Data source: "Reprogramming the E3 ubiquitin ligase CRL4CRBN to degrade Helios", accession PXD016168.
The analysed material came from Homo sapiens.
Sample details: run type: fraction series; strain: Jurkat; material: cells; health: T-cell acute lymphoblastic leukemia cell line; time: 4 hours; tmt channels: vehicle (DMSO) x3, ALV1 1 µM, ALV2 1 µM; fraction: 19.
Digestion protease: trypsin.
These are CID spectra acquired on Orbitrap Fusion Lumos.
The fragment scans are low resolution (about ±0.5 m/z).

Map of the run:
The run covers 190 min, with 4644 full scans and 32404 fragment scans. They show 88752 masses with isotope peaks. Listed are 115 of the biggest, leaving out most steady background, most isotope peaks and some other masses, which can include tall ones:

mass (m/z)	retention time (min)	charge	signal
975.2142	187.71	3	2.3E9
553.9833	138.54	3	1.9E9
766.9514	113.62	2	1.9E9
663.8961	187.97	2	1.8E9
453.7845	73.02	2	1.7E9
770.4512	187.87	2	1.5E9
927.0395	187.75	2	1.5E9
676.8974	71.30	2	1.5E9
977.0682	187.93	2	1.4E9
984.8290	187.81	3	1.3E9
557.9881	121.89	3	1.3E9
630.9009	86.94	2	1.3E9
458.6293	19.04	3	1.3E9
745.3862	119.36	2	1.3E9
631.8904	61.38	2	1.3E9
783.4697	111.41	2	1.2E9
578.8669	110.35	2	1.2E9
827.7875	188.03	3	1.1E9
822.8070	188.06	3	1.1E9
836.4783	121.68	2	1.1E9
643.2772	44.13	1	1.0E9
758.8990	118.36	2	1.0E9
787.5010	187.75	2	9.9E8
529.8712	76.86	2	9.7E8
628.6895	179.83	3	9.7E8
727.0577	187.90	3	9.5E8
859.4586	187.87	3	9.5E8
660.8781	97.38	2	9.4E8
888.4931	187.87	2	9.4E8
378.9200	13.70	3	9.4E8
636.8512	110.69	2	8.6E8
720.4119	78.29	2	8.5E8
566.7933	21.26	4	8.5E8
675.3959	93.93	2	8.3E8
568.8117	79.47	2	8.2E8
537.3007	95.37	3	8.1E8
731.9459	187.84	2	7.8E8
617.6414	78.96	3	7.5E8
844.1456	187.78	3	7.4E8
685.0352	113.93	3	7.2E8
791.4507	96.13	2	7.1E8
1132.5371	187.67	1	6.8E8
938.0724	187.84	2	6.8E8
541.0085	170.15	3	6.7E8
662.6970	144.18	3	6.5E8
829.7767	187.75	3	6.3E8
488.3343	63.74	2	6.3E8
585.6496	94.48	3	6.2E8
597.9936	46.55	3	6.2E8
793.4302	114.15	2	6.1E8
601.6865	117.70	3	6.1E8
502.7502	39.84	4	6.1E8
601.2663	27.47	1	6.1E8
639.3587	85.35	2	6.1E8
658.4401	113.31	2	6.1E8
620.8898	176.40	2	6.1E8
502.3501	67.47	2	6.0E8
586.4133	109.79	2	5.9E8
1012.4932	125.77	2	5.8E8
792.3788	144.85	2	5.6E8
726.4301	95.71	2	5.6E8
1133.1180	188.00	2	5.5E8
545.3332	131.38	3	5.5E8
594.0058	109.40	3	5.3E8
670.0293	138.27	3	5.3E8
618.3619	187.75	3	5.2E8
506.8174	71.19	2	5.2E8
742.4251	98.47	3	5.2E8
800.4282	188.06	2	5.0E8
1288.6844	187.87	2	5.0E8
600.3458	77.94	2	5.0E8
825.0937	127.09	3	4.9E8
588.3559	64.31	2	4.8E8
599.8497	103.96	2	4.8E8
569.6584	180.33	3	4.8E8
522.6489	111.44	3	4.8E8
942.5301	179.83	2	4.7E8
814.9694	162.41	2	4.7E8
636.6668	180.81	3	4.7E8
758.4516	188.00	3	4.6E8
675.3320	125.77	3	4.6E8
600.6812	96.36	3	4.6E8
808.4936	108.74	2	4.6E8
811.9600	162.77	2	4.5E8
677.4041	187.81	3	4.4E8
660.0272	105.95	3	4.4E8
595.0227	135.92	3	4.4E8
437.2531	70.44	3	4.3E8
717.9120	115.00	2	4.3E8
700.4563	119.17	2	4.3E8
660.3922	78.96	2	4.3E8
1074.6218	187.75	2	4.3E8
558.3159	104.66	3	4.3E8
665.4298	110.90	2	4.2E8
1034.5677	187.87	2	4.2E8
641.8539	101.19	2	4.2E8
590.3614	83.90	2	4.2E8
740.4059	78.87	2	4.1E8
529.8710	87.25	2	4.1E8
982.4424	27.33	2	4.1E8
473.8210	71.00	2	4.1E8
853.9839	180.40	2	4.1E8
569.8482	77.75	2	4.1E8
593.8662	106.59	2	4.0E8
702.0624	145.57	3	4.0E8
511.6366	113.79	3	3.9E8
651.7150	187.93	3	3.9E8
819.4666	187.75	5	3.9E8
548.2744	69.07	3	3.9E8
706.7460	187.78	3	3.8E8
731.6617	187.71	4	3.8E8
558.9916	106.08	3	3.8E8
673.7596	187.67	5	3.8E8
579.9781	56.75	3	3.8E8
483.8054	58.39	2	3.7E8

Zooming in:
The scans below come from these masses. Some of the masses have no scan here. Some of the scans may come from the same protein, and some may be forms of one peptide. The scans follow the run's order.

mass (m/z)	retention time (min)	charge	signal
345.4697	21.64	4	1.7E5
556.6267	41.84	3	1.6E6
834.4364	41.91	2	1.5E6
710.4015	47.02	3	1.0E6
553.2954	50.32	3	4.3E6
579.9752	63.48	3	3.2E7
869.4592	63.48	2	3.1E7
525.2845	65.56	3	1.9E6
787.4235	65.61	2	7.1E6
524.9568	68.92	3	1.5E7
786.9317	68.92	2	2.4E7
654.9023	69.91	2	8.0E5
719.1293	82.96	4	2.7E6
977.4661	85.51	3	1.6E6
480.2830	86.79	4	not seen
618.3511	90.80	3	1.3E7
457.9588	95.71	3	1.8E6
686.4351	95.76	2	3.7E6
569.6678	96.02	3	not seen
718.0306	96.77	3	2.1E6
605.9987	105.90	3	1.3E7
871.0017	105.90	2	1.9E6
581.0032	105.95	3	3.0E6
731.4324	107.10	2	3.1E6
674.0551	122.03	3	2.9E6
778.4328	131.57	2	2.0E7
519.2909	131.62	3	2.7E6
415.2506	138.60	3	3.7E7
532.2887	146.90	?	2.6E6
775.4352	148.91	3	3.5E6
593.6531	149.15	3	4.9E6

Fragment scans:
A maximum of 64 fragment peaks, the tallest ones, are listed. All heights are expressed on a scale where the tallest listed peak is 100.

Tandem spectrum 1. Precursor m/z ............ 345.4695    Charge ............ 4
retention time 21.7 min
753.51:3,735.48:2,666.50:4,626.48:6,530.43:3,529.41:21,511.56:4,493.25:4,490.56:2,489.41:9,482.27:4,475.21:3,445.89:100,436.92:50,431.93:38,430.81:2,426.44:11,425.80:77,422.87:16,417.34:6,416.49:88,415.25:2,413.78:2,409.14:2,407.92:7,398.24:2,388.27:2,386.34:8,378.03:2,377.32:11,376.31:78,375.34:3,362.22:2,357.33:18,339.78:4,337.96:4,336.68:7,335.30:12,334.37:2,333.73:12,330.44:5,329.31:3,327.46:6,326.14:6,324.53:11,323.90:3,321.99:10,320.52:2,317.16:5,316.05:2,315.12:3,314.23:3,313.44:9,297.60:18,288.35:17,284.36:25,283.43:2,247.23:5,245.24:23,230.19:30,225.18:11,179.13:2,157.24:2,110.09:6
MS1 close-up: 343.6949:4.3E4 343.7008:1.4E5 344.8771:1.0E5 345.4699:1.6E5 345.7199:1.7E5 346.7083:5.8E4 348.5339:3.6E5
Rank 1: (tmt)-SVIHSHIK(tmt) (prob. 0.99)
Peak annotations: imm(H) at 110.09, y2++ at 245.24, y5+++ at 284.36, b6+++ at 297.60, b1 at 317.16, y6+++ at 321.99, b4++ at 333.73, b7+++ at 335.30, y4++ at 357.33, y1 at 376.31, b2 at 416.49, b2 isotope at 417.34, y5++ at 425.80, b6-H2O++ at 436.92, b6++ at 445.89, y6++ at 482.27, y2 at 489.41, y2 isotope at 490.56, b3 at 529.41, b3 isotope at 530.43, y3 at 626.48, b4 at 666.50, b5 at 753.51

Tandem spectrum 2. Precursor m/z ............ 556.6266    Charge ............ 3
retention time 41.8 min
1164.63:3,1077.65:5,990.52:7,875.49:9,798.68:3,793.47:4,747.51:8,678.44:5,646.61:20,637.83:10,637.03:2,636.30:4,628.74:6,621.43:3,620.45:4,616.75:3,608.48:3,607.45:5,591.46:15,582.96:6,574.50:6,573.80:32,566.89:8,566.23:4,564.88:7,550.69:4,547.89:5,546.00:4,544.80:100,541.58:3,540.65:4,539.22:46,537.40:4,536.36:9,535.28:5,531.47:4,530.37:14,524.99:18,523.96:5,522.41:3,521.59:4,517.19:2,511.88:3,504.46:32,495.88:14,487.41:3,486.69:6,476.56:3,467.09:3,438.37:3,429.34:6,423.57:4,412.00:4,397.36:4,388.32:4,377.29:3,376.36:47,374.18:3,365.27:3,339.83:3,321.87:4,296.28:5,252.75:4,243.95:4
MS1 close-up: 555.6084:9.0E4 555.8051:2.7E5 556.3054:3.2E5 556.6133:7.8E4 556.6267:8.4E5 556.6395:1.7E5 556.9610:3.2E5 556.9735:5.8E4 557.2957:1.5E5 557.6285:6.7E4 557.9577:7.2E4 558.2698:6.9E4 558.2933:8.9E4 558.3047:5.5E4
Rank 1: (tmt)-WTETQDSSQK(tmt) (prob. 0.99)
Peak annotations: y2++ at 252.75, y3++ at 296.28, y4++ at 339.83, y1 at 376.36, y1 isotope at 377.29, y5++ at 397.36, b5++ at 438.37, b6++ at 495.88, y2 at 504.46, y7++ at 511.88, b7-H2O++ at 530.37, b7++ at 539.22, b8-H2O++ at 573.80, b8++ at 582.96, y3 at 591.46, b9-H2O++ at 637.83, b3 or b9++ at 646.61, y4 at 678.44, b4 at 747.51, y5 at 793.47, b5 at 875.49, b6 at 990.52, b7 at 1077.65, b8 at 1164.63

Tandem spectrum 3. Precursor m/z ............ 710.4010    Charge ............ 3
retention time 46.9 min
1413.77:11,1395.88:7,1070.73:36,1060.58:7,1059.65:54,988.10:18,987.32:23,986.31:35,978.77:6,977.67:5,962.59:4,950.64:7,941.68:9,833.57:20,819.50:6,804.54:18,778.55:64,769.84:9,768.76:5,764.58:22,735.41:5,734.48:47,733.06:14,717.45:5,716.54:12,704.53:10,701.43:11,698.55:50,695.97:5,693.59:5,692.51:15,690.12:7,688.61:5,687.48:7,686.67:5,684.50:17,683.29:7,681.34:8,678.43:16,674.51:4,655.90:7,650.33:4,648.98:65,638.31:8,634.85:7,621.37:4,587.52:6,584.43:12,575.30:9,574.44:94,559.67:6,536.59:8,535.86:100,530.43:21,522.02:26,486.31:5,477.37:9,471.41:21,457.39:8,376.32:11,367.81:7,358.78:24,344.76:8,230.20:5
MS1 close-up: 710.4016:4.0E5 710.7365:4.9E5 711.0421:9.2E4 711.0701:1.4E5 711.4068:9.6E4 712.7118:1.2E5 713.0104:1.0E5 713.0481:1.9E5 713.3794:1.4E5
Rank 1: (tmt)-K(tmt)EPQEPEVC(cam)PTK(tmt) (prob. 0.99)
Peak annotations: b2++ at 358.78, y4++ at 367.81, y1 at 376.32, b4++ at 471.41, y2 at 477.37, y7++ at 530.43, b5++ at 535.86, y3 at 574.44, y3 isotope at 575.30, b6++ at 584.43, b1 at 587.52, b7++ at 648.98, b8++ or b2-H2O at 698.55, prec-H2O+++ at 704.53, b2 at 716.54, y4 at 734.48, y4 isotope at 735.41, b9++ at 778.55, y5 at 833.57, b4 at 941.68, y6 at 962.59, y7 at 1059.65, y7 isotope at 1060.58, b5 at 1070.73, b8 at 1395.88, y10 at 1413.77

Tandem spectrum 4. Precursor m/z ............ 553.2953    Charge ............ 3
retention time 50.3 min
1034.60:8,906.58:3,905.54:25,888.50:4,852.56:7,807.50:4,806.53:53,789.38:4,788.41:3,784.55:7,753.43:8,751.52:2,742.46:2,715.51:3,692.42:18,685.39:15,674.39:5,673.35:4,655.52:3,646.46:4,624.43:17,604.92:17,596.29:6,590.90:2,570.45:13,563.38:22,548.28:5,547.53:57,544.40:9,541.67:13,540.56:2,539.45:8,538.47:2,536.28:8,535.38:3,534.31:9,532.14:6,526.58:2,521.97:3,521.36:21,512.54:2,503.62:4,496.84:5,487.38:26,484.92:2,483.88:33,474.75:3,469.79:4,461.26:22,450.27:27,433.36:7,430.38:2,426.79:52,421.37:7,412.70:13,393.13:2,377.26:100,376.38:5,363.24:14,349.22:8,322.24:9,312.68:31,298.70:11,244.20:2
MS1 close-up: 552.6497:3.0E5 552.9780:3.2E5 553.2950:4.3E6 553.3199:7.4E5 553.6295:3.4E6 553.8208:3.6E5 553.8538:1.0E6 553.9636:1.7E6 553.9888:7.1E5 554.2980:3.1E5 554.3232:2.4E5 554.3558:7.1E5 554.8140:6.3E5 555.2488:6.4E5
Rank 1: (tmt)-SLGHEVNELTSSR (prob. 0.99)
Peak annotations: b4++ at 312.68, y3 at 349.22, b5++ at 377.26, b6++ at 426.79, b2 at 430.38, y4 at 450.27, b7++ at 483.88, b3 at 487.38, b8-H2O++ at 539.45, prec-H2O+++ at 547.53, y5 at 563.38, b9++ at 604.92, b4 at 624.43, b10++ at 655.52, y6-H2O at 674.39, y6 at 692.42, b12++ at 742.46, b5 at 753.43, y7-H2O at 788.41, y7 at 806.53, y7 isotope at 807.50, b6 at 852.56, y8-NH3 at 888.50, y8 at 905.54, y8 isotope at 906.58, y9 at 1034.60

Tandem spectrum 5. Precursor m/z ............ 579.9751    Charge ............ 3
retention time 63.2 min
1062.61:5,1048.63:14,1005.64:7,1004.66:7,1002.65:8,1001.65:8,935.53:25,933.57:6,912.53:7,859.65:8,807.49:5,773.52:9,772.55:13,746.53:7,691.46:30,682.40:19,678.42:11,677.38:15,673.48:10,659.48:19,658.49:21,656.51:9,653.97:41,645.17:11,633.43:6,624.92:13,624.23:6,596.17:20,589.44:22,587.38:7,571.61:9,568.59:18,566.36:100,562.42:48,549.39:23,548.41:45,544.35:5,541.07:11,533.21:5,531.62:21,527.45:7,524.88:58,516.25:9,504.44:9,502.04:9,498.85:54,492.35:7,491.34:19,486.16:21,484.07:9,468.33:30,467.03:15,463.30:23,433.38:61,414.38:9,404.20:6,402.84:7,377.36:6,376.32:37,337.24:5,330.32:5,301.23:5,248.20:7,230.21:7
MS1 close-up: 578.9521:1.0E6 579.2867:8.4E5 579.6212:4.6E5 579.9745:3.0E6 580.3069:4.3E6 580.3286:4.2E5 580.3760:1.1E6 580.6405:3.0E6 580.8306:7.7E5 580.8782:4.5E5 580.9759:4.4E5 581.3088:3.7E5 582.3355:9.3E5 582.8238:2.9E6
Rank 1: (tmt)-LTTINC(cam)EEGDK(tmt) (prob. 0.99)
Peak annotations: y1 at 376.32, y1 isotope at 377.36, y5++ at 404.20, b6++ at 467.03, y6++ at 484.07, y2 at 491.34, y2 isotope at 492.35, b3-H2O at 527.45, b7++ at 531.62, y7++ at 541.07, y3 at 548.41, b8++ at 596.17, b4 at 658.49, y4 at 677.38, b5 at 772.55

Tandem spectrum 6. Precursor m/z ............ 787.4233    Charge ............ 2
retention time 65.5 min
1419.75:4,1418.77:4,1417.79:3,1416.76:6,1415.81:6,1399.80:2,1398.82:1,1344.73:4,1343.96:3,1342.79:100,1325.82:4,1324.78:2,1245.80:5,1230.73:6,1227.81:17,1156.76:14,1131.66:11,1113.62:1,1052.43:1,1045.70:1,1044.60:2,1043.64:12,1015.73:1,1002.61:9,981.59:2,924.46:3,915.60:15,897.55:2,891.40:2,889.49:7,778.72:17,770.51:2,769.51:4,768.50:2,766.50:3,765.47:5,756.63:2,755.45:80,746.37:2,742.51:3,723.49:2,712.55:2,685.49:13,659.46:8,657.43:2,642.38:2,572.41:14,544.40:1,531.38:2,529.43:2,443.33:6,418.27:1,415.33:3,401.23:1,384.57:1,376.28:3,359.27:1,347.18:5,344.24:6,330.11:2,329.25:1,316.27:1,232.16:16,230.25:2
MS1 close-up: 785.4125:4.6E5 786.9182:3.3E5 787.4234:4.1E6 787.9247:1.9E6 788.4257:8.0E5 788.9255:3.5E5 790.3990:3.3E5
Rank 1: (tmt)-NVEITEQLAN(deam)GR (prob. 0.99)
Peak annotations: y2 at 232.16, b1 at 344.24, y3 at 347.18, a2 at 415.33, y4 at 418.27, b2 at 443.33, y5 at 531.38, b3 at 572.41, y6-NH3 at 642.38, y6 at 659.46, b4 at 685.49, b5-NH3 at 769.51, prec-H2O++ at 778.72, y8 at 889.49, b6 at 915.60, y9 at 1002.61, b7 at 1043.64, b7 isotope at 1044.60, y10 at 1131.66, b8 at 1156.76, b9 at 1227.81, y11 at 1230.73, b10-H2O at 1324.78, b10-NH3 at 1325.82, b10 at 1342.79, b10 isotope at 1343.96, b11 at 1399.80

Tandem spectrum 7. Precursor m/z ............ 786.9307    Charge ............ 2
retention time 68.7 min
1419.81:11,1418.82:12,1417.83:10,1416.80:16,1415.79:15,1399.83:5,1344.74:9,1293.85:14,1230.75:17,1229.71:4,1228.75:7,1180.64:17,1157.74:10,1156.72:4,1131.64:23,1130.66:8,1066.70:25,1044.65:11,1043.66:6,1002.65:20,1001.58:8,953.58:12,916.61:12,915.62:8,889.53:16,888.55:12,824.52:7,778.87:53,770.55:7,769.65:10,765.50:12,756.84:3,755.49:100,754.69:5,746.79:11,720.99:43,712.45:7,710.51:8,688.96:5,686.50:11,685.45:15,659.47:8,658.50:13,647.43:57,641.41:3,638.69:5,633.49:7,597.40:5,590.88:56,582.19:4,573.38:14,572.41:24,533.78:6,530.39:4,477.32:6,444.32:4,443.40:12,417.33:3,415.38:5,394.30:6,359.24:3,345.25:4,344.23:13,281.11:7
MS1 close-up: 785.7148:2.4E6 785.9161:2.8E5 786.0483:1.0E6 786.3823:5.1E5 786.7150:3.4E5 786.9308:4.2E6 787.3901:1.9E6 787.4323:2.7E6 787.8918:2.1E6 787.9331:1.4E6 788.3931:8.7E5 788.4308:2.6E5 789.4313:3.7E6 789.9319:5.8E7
Against scan 6, the neutral mass is about 0.99 Da lighter. Shared peaks include scan 6's b1, b2, b3, b4, b6, b7 and b8.
Rank 1: (tmt)-NVEITEQLANGR (prob. 0.99)
Peak annotations: b1 at 344.23, y7++ at 394.30, a2 at 415.38, y4 at 417.33, b2 at 443.40, b2 isotope at 444.32, y5 at 530.39, b3 at 572.41, y6-NH3 at 641.41, y6 at 658.50, b4 at 685.45, b5-NH3 at 769.65, prec-NH3++ at 778.87, y8 at 888.55, b6 at 915.62, y9 at 1001.58, b7 at 1043.66, y10 at 1130.66, b8 at 1156.72

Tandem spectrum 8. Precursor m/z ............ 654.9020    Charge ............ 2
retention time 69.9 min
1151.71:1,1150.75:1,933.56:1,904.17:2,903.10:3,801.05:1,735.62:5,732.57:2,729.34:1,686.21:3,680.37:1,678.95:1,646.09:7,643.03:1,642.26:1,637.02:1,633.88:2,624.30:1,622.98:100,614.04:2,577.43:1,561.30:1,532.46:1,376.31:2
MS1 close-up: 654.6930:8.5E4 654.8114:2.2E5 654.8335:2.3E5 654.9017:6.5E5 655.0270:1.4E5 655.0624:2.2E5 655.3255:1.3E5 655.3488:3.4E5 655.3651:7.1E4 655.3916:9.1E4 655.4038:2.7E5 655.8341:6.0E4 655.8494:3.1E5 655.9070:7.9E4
Rank 1: (tmt)-TM(ox)VSLGVK(tmt) (prob. 0.90)
Peak annotations: y1 at 376.31, y3 at 532.46, prec-H2O++ at 646.09, b7 at 933.56

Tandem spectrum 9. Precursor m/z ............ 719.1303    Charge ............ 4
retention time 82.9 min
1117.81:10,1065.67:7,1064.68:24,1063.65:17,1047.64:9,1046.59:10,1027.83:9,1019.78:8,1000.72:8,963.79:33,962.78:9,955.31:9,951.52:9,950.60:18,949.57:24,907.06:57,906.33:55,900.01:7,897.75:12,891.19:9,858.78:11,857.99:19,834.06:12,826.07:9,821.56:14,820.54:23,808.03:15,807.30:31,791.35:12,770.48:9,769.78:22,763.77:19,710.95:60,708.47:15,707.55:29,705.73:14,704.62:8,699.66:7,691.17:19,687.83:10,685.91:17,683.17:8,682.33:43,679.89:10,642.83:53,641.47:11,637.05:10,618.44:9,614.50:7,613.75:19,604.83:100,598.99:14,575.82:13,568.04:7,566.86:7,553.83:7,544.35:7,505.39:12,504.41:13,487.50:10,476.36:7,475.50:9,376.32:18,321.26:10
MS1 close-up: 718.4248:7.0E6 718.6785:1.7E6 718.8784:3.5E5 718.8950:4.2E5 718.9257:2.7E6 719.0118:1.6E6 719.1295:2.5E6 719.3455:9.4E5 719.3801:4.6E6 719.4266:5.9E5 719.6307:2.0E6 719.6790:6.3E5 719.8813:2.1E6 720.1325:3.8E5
Rank 1: (tmt)-VQSYLENPTSYHLQQSQHQK(tmt) (prob. 0.99)
Peak annotations: y3++ at 321.26, y1 at 376.32, y2 at 504.41, b3 at 544.35, y3 at 641.47, b4 at 707.55, b4 isotope at 708.47, y10++ at 763.77, y11++ at 807.30, b5 at 820.54, b5 isotope at 821.56, y13++ at 906.33, b6 at 949.57, b6 isotope at 950.60, b15-H2O++ at 1000.72, y15++ at 1027.83, b7-NH3 at 1046.59, b7 at 1063.65

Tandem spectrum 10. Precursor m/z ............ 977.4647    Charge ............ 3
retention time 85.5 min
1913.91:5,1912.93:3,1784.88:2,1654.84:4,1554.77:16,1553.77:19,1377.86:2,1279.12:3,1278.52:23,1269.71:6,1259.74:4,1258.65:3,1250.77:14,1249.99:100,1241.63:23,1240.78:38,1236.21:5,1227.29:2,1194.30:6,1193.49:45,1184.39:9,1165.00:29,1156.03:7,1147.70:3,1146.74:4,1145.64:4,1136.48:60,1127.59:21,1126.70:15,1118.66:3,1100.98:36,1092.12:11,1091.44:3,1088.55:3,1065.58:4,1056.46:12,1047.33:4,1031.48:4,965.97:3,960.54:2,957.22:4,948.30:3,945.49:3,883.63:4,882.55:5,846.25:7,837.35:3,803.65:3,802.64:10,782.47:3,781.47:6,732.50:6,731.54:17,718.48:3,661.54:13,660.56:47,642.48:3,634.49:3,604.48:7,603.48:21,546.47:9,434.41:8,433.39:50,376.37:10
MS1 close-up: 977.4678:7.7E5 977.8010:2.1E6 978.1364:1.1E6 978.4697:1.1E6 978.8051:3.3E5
Rank 1: (tmt)-ESSTFTDENPSETEESEAAGGIGK(tmt) (prob. 0.99)
Peak annotations: y1 at 376.37, y2 at 433.39, y2 isotope at 434.41, y3 at 546.47, y4 at 603.48, y4 isotope at 604.48, b4 at 634.49, y5-H2O at 642.48, y5 at 660.56, y5 isotope at 661.54, y6 at 731.54, y6 isotope at 732.50, b5 at 781.47, b5 isotope at 782.47, y7 at 802.64, y7 isotope at 803.65, y15++ at 846.25, b6 at 882.55, b15++ at 957.22, b8 at 1126.70, b19++ at 1136.48, b21-H2O++ at 1184.39, b21++ at 1193.49, b22-H2O++ or b9 at 1240.78, b22++ at 1249.99, y11-H2O at 1258.65, y11-NH3 at 1259.74, b23++ at 1278.52, y12 at 1377.86, b12 at 1553.77, b12 isotope at 1554.77, b13 at 1654.84, b15 at 1912.93, b15 isotope at 1913.91

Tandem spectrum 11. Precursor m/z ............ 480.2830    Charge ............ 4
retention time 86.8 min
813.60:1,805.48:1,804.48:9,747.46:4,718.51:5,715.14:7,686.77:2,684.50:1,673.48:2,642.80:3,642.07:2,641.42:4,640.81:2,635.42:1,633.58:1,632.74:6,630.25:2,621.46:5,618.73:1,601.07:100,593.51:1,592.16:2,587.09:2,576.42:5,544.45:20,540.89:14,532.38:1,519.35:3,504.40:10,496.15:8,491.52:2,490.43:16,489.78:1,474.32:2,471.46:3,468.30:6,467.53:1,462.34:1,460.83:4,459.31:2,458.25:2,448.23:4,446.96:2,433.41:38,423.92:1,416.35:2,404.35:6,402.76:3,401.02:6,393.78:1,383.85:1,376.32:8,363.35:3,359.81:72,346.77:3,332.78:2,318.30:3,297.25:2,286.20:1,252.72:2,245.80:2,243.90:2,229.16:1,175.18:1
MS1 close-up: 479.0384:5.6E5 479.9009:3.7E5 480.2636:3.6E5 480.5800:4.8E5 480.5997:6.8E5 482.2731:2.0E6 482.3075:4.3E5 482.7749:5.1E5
Rank 1: (tmt)-HAGHTLLQIPMGGK(tmt) (prob. 0.99)
Peak annotations: y3++ at 245.80, y5++ at 359.81, y1 at 376.32, y2 at 433.41, y3 at 490.43, y3 isotope at 491.52, b8++ at 544.45, b9++ at 601.07, y4 at 621.46, b11++ at 715.14, y5 at 718.51

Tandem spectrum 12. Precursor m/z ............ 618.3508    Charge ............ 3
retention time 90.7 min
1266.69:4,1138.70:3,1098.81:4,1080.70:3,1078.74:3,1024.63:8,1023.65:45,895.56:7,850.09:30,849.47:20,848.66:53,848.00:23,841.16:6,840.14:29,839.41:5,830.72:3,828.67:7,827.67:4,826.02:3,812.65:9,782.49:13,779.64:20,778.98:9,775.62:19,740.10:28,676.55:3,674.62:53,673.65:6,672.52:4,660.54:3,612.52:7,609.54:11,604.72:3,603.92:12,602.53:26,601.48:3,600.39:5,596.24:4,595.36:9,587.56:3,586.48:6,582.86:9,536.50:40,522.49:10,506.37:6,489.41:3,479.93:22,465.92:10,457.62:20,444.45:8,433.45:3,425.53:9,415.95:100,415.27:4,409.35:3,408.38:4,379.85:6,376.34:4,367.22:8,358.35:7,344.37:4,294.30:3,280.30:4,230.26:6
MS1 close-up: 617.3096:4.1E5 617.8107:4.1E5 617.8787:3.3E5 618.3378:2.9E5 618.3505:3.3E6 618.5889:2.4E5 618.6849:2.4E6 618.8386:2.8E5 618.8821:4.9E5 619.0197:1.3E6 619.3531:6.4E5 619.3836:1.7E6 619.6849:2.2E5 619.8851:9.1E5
Rank 1: (tmt)-K(tmt)QDGALYLMAER (prob. 0.99)
Peak annotations: b1++ at 294.30, b3++ at 415.95, b4++ at 444.45, b5++ at 479.93, y4 at 506.37, b6++ at 536.50, prec-H2O+++ at 612.52, b8++ at 674.62, b9++ at 740.10, b10++ at 775.62, y6 at 782.49, b3-H2O at 812.65, b11++ at 840.14, y7 at 895.56, y9 at 1023.65, y9 isotope at 1024.63, y10 at 1138.70, y11 at 1266.69

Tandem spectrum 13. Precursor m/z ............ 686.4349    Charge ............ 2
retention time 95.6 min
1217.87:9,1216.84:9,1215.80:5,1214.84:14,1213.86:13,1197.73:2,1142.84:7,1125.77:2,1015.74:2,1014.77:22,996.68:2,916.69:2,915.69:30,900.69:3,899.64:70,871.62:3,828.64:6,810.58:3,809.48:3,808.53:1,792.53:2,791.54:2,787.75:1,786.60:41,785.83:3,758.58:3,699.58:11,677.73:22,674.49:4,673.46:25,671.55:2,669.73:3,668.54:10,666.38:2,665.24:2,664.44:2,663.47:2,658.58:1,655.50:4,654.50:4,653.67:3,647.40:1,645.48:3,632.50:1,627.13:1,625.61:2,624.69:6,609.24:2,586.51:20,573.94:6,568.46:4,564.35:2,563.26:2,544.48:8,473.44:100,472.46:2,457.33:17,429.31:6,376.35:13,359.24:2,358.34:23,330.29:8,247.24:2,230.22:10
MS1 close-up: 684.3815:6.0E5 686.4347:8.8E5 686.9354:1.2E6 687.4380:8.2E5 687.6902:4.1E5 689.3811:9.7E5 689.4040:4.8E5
Rank 1: (tmt)-QVSEILPK(tmt) (prob. 0.99)
Peak annotations: a1 at 330.29, b1 at 358.34, y1 at 376.35, a2 at 429.31, b2 at 457.33, y2 at 473.44, b3 at 544.48, y3-H2O at 568.46, y3 at 586.51, a4 at 645.48, b4-H2O at 655.50, b4 at 673.46, b4 isotope at 674.49, prec-H2O++ at 677.73, y4 at 699.58, a5 at 758.58, b5 at 786.60, b5 isotope at 787.75, y5 at 828.64, a6 at 871.62, b6 at 899.64, b6 isotope at 900.69, y6 at 915.69, y6 isotope at 916.69, y7 at 1014.77, y7 isotope at 1015.74

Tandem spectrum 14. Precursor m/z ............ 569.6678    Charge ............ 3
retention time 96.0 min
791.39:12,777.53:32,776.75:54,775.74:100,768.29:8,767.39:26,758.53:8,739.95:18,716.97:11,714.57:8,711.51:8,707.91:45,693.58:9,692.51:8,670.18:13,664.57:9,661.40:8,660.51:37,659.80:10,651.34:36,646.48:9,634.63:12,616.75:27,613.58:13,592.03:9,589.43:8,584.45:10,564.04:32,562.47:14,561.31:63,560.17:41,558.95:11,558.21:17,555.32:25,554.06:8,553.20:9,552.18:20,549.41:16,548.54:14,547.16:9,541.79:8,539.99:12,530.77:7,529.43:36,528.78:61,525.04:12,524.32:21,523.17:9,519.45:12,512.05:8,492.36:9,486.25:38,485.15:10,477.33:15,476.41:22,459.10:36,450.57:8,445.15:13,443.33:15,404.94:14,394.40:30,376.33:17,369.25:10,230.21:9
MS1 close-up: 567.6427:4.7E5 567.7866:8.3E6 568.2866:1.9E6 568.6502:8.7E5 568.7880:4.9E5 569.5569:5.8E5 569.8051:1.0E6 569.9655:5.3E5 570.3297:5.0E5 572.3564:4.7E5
Rank 1: (tmt)-K(tmt)AEEMALSLTR (prob. 0.99)
Peak annotations: b3++ at 394.40, b4++ at 459.10, y4 at 476.41, b5++ at 524.32, b6++ at 560.17, prec-H2O+++ at 564.04, y5 at 589.43, b8++ at 659.80, y7 at 791.39

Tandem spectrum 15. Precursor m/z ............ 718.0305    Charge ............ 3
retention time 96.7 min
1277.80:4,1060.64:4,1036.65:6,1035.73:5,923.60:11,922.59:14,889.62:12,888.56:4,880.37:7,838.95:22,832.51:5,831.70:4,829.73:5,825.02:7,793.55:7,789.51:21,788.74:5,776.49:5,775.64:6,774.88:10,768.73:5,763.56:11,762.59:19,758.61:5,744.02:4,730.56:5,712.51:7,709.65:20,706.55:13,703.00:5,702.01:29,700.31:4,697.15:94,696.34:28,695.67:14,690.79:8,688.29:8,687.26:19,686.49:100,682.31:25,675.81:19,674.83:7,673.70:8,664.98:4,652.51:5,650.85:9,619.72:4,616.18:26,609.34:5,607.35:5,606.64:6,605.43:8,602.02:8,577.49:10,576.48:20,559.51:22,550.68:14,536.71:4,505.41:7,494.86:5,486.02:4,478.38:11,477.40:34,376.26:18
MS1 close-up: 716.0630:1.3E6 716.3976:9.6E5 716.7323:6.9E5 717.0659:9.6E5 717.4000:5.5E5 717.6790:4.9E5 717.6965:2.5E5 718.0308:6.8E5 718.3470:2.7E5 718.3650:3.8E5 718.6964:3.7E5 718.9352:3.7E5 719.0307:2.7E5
Rank 1: (tmt)-C(cam)TVC(cam)HTEIC(cam)WVTK(tmt) (prob. 0.99)
Peak annotations: y1 at 376.26, y2 at 477.40, y2 isotope at 478.38, b6++ at 494.86, b7++ at 559.51, y3 at 576.48, y3 isotope at 577.49, b8++ at 616.18, y9++ at 702.01, y4 at 762.59, y4 isotope at 763.56, y11++ at 831.70, y5 at 922.59, y5 isotope at 923.60, y6 at 1035.73

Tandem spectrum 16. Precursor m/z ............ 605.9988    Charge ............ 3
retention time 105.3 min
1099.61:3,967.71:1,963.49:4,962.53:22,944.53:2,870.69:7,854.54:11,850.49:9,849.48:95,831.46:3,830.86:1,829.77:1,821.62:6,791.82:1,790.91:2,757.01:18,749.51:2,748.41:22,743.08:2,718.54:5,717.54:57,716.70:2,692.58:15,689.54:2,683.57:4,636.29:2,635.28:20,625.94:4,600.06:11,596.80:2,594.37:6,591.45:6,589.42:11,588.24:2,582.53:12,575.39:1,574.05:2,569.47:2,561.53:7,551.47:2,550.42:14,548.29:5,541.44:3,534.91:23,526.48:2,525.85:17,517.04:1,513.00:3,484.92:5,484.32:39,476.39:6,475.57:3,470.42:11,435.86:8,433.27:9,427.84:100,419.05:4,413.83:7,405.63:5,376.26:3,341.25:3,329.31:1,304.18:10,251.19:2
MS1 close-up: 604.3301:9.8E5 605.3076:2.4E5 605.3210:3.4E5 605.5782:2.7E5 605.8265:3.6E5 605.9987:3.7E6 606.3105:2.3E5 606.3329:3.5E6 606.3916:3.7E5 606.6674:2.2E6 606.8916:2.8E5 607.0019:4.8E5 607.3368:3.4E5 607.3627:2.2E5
Rank 1: (tmt)-VFIQHITLSDEER (prob. 0.99)
Peak annotations: y2 at 304.18, b1 at 329.31, b5++ at 427.84, y3 at 433.27, b2 at 476.39, b6++ at 484.32, b7-H2O++ at 525.85, b7++ at 534.91, y9-H2O++ at 541.44, y4 at 548.29, y9++ at 550.42, a3 at 561.53, b8-H2O++ at 582.53, b3 at 589.42, b8++ at 591.45, prec-H2O+++ at 600.06, b9-H2O++ at 625.94, y5 at 635.28, y5 isotope at 636.29, b10-H2O++ at 683.57, b10++ at 692.58, b4 at 717.54, b4 isotope at 718.54, y6 at 748.41, y6 isotope at 749.51, b11++ at 757.01, b12++ at 821.62, y7-H2O at 831.46, y7 at 849.48, y7 isotope at 850.49, b5 at 854.54, y8 at 962.53, y8 isotope at 963.49, y9 at 1099.61

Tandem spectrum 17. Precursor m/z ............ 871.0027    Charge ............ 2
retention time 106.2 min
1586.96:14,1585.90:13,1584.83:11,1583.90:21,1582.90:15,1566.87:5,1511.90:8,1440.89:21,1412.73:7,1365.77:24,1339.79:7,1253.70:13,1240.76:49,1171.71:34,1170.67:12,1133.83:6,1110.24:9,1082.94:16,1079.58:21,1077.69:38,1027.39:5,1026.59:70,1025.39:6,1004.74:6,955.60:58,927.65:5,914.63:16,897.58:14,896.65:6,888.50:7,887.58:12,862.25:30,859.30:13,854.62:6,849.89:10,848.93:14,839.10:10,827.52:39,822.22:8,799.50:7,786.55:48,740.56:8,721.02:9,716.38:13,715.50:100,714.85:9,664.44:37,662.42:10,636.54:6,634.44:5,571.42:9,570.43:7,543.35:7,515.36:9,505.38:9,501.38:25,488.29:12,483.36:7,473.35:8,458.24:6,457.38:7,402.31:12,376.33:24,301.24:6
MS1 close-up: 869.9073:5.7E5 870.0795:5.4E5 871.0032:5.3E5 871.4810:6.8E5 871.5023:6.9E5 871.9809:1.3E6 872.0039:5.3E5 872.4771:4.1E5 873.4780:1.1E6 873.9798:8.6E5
Rank 1: (tmt)-ATVYYQAPLEK(tmt) (prob. 0.99)
Peak annotations: b1 at 301.24, y1 at 376.33, b2 at 402.31, a3 at 473.35, b3-H2O at 483.36, y2-NH3 at 488.29, b3 at 501.38, y2 at 505.38, a4 at 636.54, b4 at 664.44, y4 at 715.50, y4 isotope at 716.38, y10++ at 721.02, y5 at 786.55, a5 at 799.50, b5 at 827.52, prec-H2O++ at 862.25, y6-H2O at 896.65, y6-NH3 at 897.58, y6 at 914.63, a6 at 927.65, b6 at 955.60, b7 at 1026.59, y7 at 1077.69, y8 at 1240.76, y9 at 1339.79, b10 at 1365.77, y10 at 1440.89

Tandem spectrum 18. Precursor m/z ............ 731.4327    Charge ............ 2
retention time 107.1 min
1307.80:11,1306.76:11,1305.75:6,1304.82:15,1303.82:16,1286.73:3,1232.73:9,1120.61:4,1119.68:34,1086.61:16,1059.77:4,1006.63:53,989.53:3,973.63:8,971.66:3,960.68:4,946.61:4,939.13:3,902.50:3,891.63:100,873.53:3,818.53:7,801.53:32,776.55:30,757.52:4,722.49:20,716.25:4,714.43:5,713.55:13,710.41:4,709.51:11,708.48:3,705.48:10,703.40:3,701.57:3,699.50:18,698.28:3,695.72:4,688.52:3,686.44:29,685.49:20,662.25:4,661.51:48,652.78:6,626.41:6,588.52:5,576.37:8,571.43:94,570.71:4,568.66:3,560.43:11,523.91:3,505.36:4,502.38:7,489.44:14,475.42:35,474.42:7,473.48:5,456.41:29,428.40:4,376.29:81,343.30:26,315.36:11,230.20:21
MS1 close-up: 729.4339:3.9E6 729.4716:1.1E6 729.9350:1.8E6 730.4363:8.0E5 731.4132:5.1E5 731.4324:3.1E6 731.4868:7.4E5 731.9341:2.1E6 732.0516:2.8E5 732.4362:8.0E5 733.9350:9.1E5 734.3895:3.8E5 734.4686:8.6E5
Rank 1: (tmt)-LLDVESEAK(tmt) (prob. 0.75); or (tmt)-LLDVSEEAK(tmt) (prob. 0.10)
Two adjacent residues could be the other way round.
Peak annotations (best match): a1 at 315.36, b1 at 343.30, y1 at 376.29, a2 at 428.40, b2 at 456.41, y8++ at 560.43, b3 at 571.43, y3 at 576.37, prec-H2O++ at 722.49, y6-H2O at 873.53, y6 at 891.63, y7-NH3 at 989.53, y7 at 1006.63, b8 at 1086.61, y8 at 1119.68, y8 isotope at 1120.61

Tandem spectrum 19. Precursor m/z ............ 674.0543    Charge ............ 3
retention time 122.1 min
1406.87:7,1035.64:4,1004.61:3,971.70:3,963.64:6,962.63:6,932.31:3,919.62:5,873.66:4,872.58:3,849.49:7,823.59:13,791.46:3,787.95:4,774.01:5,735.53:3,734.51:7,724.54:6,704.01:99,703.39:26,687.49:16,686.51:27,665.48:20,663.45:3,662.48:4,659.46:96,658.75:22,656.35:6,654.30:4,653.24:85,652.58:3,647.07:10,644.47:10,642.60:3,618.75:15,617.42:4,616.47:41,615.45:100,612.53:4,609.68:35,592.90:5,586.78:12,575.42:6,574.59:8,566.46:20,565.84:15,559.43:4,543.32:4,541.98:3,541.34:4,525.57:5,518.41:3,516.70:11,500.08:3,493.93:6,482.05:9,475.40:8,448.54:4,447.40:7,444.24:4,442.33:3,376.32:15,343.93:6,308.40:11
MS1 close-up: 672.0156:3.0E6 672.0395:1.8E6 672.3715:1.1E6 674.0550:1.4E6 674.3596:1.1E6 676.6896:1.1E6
Rank 1: (tmt)-TEQFQVSVSVAPAAK(tmt) (prob. 0.99)
Peak annotations: y4++ at 308.40, y5++ at 343.93, y1 at 376.32, b2-H2O at 442.33, y2 at 447.40, b6++ at 482.05, y3 at 518.41, b8-H2O++ at 565.84, b9-H2O++ at 609.68, y4 at 615.45, y4 isotope at 616.47, b9++ at 618.75, b10-H2O++ at 658.75, y5 at 686.51, b11++ at 703.39, y7 at 872.58, b6 at 962.63, y8 at 971.70

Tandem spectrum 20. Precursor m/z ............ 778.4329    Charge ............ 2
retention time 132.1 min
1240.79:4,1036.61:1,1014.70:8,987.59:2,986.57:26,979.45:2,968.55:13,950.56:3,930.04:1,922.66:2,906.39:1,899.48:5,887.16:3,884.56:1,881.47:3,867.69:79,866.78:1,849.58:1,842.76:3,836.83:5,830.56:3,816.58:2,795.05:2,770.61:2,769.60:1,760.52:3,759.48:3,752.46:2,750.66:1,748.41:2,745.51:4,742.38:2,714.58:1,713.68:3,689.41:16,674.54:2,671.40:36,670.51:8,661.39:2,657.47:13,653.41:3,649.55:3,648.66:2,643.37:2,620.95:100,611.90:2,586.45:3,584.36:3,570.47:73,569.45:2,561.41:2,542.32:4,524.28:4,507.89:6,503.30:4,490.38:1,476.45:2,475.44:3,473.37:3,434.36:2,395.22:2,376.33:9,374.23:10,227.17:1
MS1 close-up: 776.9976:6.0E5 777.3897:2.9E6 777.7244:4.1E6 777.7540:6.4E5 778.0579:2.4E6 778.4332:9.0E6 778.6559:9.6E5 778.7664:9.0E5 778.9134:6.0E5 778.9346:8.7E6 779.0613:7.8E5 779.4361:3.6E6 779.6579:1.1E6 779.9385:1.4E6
Rank 1: ESVPEFPLSPPK(tmt) (prob. 0.99)
Peak annotations: y1 at 376.33, b4-H2O at 395.22, y6++ at 434.36, y2 at 473.37, y7++ at 507.89, b5-H2O at 524.28, b5 at 542.32, y3 at 570.47, y9++ at 620.95, y4 at 657.47, y10++ at 670.51, b6-H2O at 671.40, b6 at 689.41, y5 at 770.61, y6 at 867.69, b8-H2O at 881.47, b8 at 899.48, b9-H2O at 968.55, b9 at 986.57, b9 isotope at 987.59, y7 at 1014.70, y9 at 1240.79

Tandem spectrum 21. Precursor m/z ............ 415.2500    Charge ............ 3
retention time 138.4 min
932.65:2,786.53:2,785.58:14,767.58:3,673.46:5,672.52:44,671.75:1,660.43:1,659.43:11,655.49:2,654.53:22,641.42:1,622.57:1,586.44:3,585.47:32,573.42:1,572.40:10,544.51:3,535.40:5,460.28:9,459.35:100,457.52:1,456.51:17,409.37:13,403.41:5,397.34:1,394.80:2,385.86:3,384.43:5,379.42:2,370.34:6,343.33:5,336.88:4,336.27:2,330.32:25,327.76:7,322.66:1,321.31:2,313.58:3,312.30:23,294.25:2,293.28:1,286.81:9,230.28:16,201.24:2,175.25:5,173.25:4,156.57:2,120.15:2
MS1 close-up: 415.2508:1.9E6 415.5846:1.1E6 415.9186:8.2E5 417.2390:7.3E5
Rank 1: (tmt)-LLESIFHR (prob. 0.99)
Peak annotations: imm(F) at 120.15, y1 at 175.25, y3++ at 230.28, y4++ at 286.81, y2-H2O at 294.25, y2 at 312.30, b4-H2O++ at 327.76, y5++ at 330.32, b4++ at 336.88, b1 at 343.33, b5-H2O++ at 384.43, y6-H2O++ at 385.86, prec-H2O+++ at 409.37, b2 at 456.51, b2 isotope at 457.52, y3 at 459.35, y3 isotope at 460.28, b7++ at 535.40, y4 at 572.40, y4 isotope at 573.42, b3 at 585.47, b3 isotope at 586.44, b4-H2O at 654.53, b4-H2O isotope at 655.49, y5 at 659.43, y5 isotope at 660.43, b4 at 672.52, b4 isotope at 673.46, b5-H2O at 767.58, b5 at 785.58, b5 isotope at 786.53, b6 at 932.65

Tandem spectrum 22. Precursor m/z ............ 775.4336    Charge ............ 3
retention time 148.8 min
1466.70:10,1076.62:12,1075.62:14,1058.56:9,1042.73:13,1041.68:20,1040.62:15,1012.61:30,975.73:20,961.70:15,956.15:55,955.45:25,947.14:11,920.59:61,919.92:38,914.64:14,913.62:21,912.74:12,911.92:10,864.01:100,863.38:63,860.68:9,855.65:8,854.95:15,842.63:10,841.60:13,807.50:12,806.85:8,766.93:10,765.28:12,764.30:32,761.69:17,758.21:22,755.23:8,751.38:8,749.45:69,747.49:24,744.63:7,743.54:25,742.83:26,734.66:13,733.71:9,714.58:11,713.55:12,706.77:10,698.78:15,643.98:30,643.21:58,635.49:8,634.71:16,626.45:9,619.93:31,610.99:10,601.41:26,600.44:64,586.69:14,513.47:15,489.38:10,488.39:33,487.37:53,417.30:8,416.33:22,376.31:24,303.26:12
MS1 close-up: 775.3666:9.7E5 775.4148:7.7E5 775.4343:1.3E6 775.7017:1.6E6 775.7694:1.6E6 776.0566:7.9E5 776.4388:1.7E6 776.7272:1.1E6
Rank 1: (tmt)-QLETQNNNLQAQILALQR (prob. 0.99)
Peak annotations: y2 at 303.26, y3 at 416.33, y3 isotope at 417.30, y4 at 487.37, y5 or b3 at 600.44, y11++ at 634.71, b9++ at 643.21, y6 at 713.55, b11-H2O++ at 733.71, b11++ at 742.83, b12++ at 806.85, y7 at 841.60, y15++ or b13++ at 863.38, y8 at 912.74, b14++ at 919.92, b15++ at 955.45, y9 or b7-NH3 at 1040.62, b17++ at 1075.62

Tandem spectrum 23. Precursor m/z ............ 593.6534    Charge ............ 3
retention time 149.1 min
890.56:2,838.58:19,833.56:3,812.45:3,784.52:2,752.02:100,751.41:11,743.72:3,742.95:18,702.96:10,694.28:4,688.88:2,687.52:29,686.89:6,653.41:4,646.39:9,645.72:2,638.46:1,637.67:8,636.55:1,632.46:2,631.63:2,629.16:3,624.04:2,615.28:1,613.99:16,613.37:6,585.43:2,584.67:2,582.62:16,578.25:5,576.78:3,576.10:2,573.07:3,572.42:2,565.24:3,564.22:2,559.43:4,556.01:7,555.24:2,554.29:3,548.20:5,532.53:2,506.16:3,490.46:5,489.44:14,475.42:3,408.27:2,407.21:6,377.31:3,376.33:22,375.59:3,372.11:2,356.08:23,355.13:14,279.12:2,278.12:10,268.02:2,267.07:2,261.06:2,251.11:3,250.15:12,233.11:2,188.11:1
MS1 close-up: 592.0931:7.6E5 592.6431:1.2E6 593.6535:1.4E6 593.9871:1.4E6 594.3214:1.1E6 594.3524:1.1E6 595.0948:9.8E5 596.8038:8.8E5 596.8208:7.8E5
Rank 1: NYEFPHLQNFIK(tmt) (prob. 0.99)
Peak annotations: a2 at 250.15, b2 at 278.12, y1 at 376.33, y1 isotope at 377.31, b3 at 407.21, b3 isotope at 408.27, y2 at 489.44, y2 isotope at 490.46, b4 at 554.29, y8++ at 613.37, y10++ at 751.41

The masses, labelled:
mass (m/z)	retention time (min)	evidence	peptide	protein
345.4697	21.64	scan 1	(tmt)-SVIHSHIK(tmt)	IFI16
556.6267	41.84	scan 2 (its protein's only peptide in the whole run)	(tmt)-WTETQDSSQK(tmt)	NMNAT1 (rests on one peptide)
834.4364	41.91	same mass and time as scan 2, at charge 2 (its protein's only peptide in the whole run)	(tmt)-WTETQDSSQK(tmt)	NMNAT1 (rests on one peptide)
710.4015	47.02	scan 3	(tmt)-K(tmt)EPQEPEVC(cam)PTK(tmt)	LCOR
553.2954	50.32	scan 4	(tmt)-SLGHEVNELTSSR	CCDC88A
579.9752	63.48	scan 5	(tmt)-LTTINC(cam)EEGDK(tmt)	IFI16
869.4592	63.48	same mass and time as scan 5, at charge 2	(tmt)-LTTINC(cam)EEGDK(tmt)	IFI16
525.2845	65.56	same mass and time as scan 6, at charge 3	(tmt)-NVEITEQLAN(deam)GR	ATAD2
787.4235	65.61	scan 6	(tmt)-NVEITEQLAN(deam)GR	ATAD2
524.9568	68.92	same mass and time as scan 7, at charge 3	(tmt)-NVEITEQLANGR	ATAD2
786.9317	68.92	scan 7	(tmt)-NVEITEQLANGR	ATAD2
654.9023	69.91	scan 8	(tmt)-TM(ox)VSLGVK(tmt)	GTF2H1
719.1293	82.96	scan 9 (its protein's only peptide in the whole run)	(tmt)-VQSYLENPTSYHLQQSQHQK(tmt)	TFEB (rests on one peptide)
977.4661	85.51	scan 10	(tmt)-ESSTFTDENPSETEESEAAGGIGK(tmt)	LCOR
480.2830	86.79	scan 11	(tmt)-HAGHTLLQIPMGGK(tmt)	NOA1
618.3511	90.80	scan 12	(tmt)-K(tmt)QDGALYLMAER	GTF2H1
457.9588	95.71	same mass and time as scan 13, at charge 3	(tmt)-QVSEILPK(tmt)	LCOR
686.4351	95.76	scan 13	(tmt)-QVSEILPK(tmt)	LCOR
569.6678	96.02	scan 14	(tmt)-K(tmt)AEEMALSLTR	RBCK1
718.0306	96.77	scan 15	(tmt)-C(cam)TVC(cam)HTEIC(cam)WVTK(tmt)	RBCK1
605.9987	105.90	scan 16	(tmt)-VFIQHITLSDEER	HLTF
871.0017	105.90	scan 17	(tmt)-ATVYYQAPLEK(tmt)	ATAD2
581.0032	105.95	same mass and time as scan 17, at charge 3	(tmt)-ATVYYQAPLEK(tmt)	ATAD2
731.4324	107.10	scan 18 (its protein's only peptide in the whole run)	(tmt)-LLDVESEAK(tmt) (uncertain)	TICRR, if the peptide is right (rests on one peptide)
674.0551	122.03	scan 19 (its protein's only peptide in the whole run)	(tmt)-TEQFQVSVSVAPAAK(tmt)	ITIH4 of Bos taurus, a contaminant (rests on one peptide)
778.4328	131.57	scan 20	ESVPEFPLSPPK(tmt)	STMN1
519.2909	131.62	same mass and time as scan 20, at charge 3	ESVPEFPLSPPK(tmt)	STMN1
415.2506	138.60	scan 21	(tmt)-LLESIFHR	UBE2Q1
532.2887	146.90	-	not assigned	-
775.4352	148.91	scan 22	(tmt)-QLETQNNNLQAQILALQR	CCDC88A
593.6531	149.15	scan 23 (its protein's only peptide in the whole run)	NYEFPHLQNFIK(tmt)	ENPP4 (rests on one peptide)

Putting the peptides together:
- Scans 1 and 5: 2 peptides of Gamma-interferon-inducible protein 16 (IFI16, Q16666). These scans cover residues 722-732 and 752-759 of its 785 residues.
- Scans 3, 10 and 13: 3 peptides of Isoform 3 of Ligand-dependent corepressor (LCOR, Q96JN0-3). These scans cover residues 586-597, 749-772 and 1385-1392 of its 1557 residues.
- Scans 4 and 22: 2 peptides of Girdin (CCDC88A, Q3V6T2). These scans cover residues 449-461 and 1071-1088 of its 1871 residues.
- Scans 6, 7 and 17: 2 peptides of ATPase family AAA domain-containing protein 2 (ATAD2, Q6PL18). These scans cover residues 92-103 and 301-311 of its 1390 residues.
- Scans 8 and 12: 2 peptides of General transcription factor IIH subunit 1 (GTF2H1, P32780). These scans cover residues 19-30 and 256-263 of its 548 residues.
- Scans 14 and 15: 2 peptides of RanBP-type and C3HC4-type zinc finger-containing protein 1 (RBCK1, Q9BYM8). These scans cover residues 7-17 and 465-477 of its 510 residues.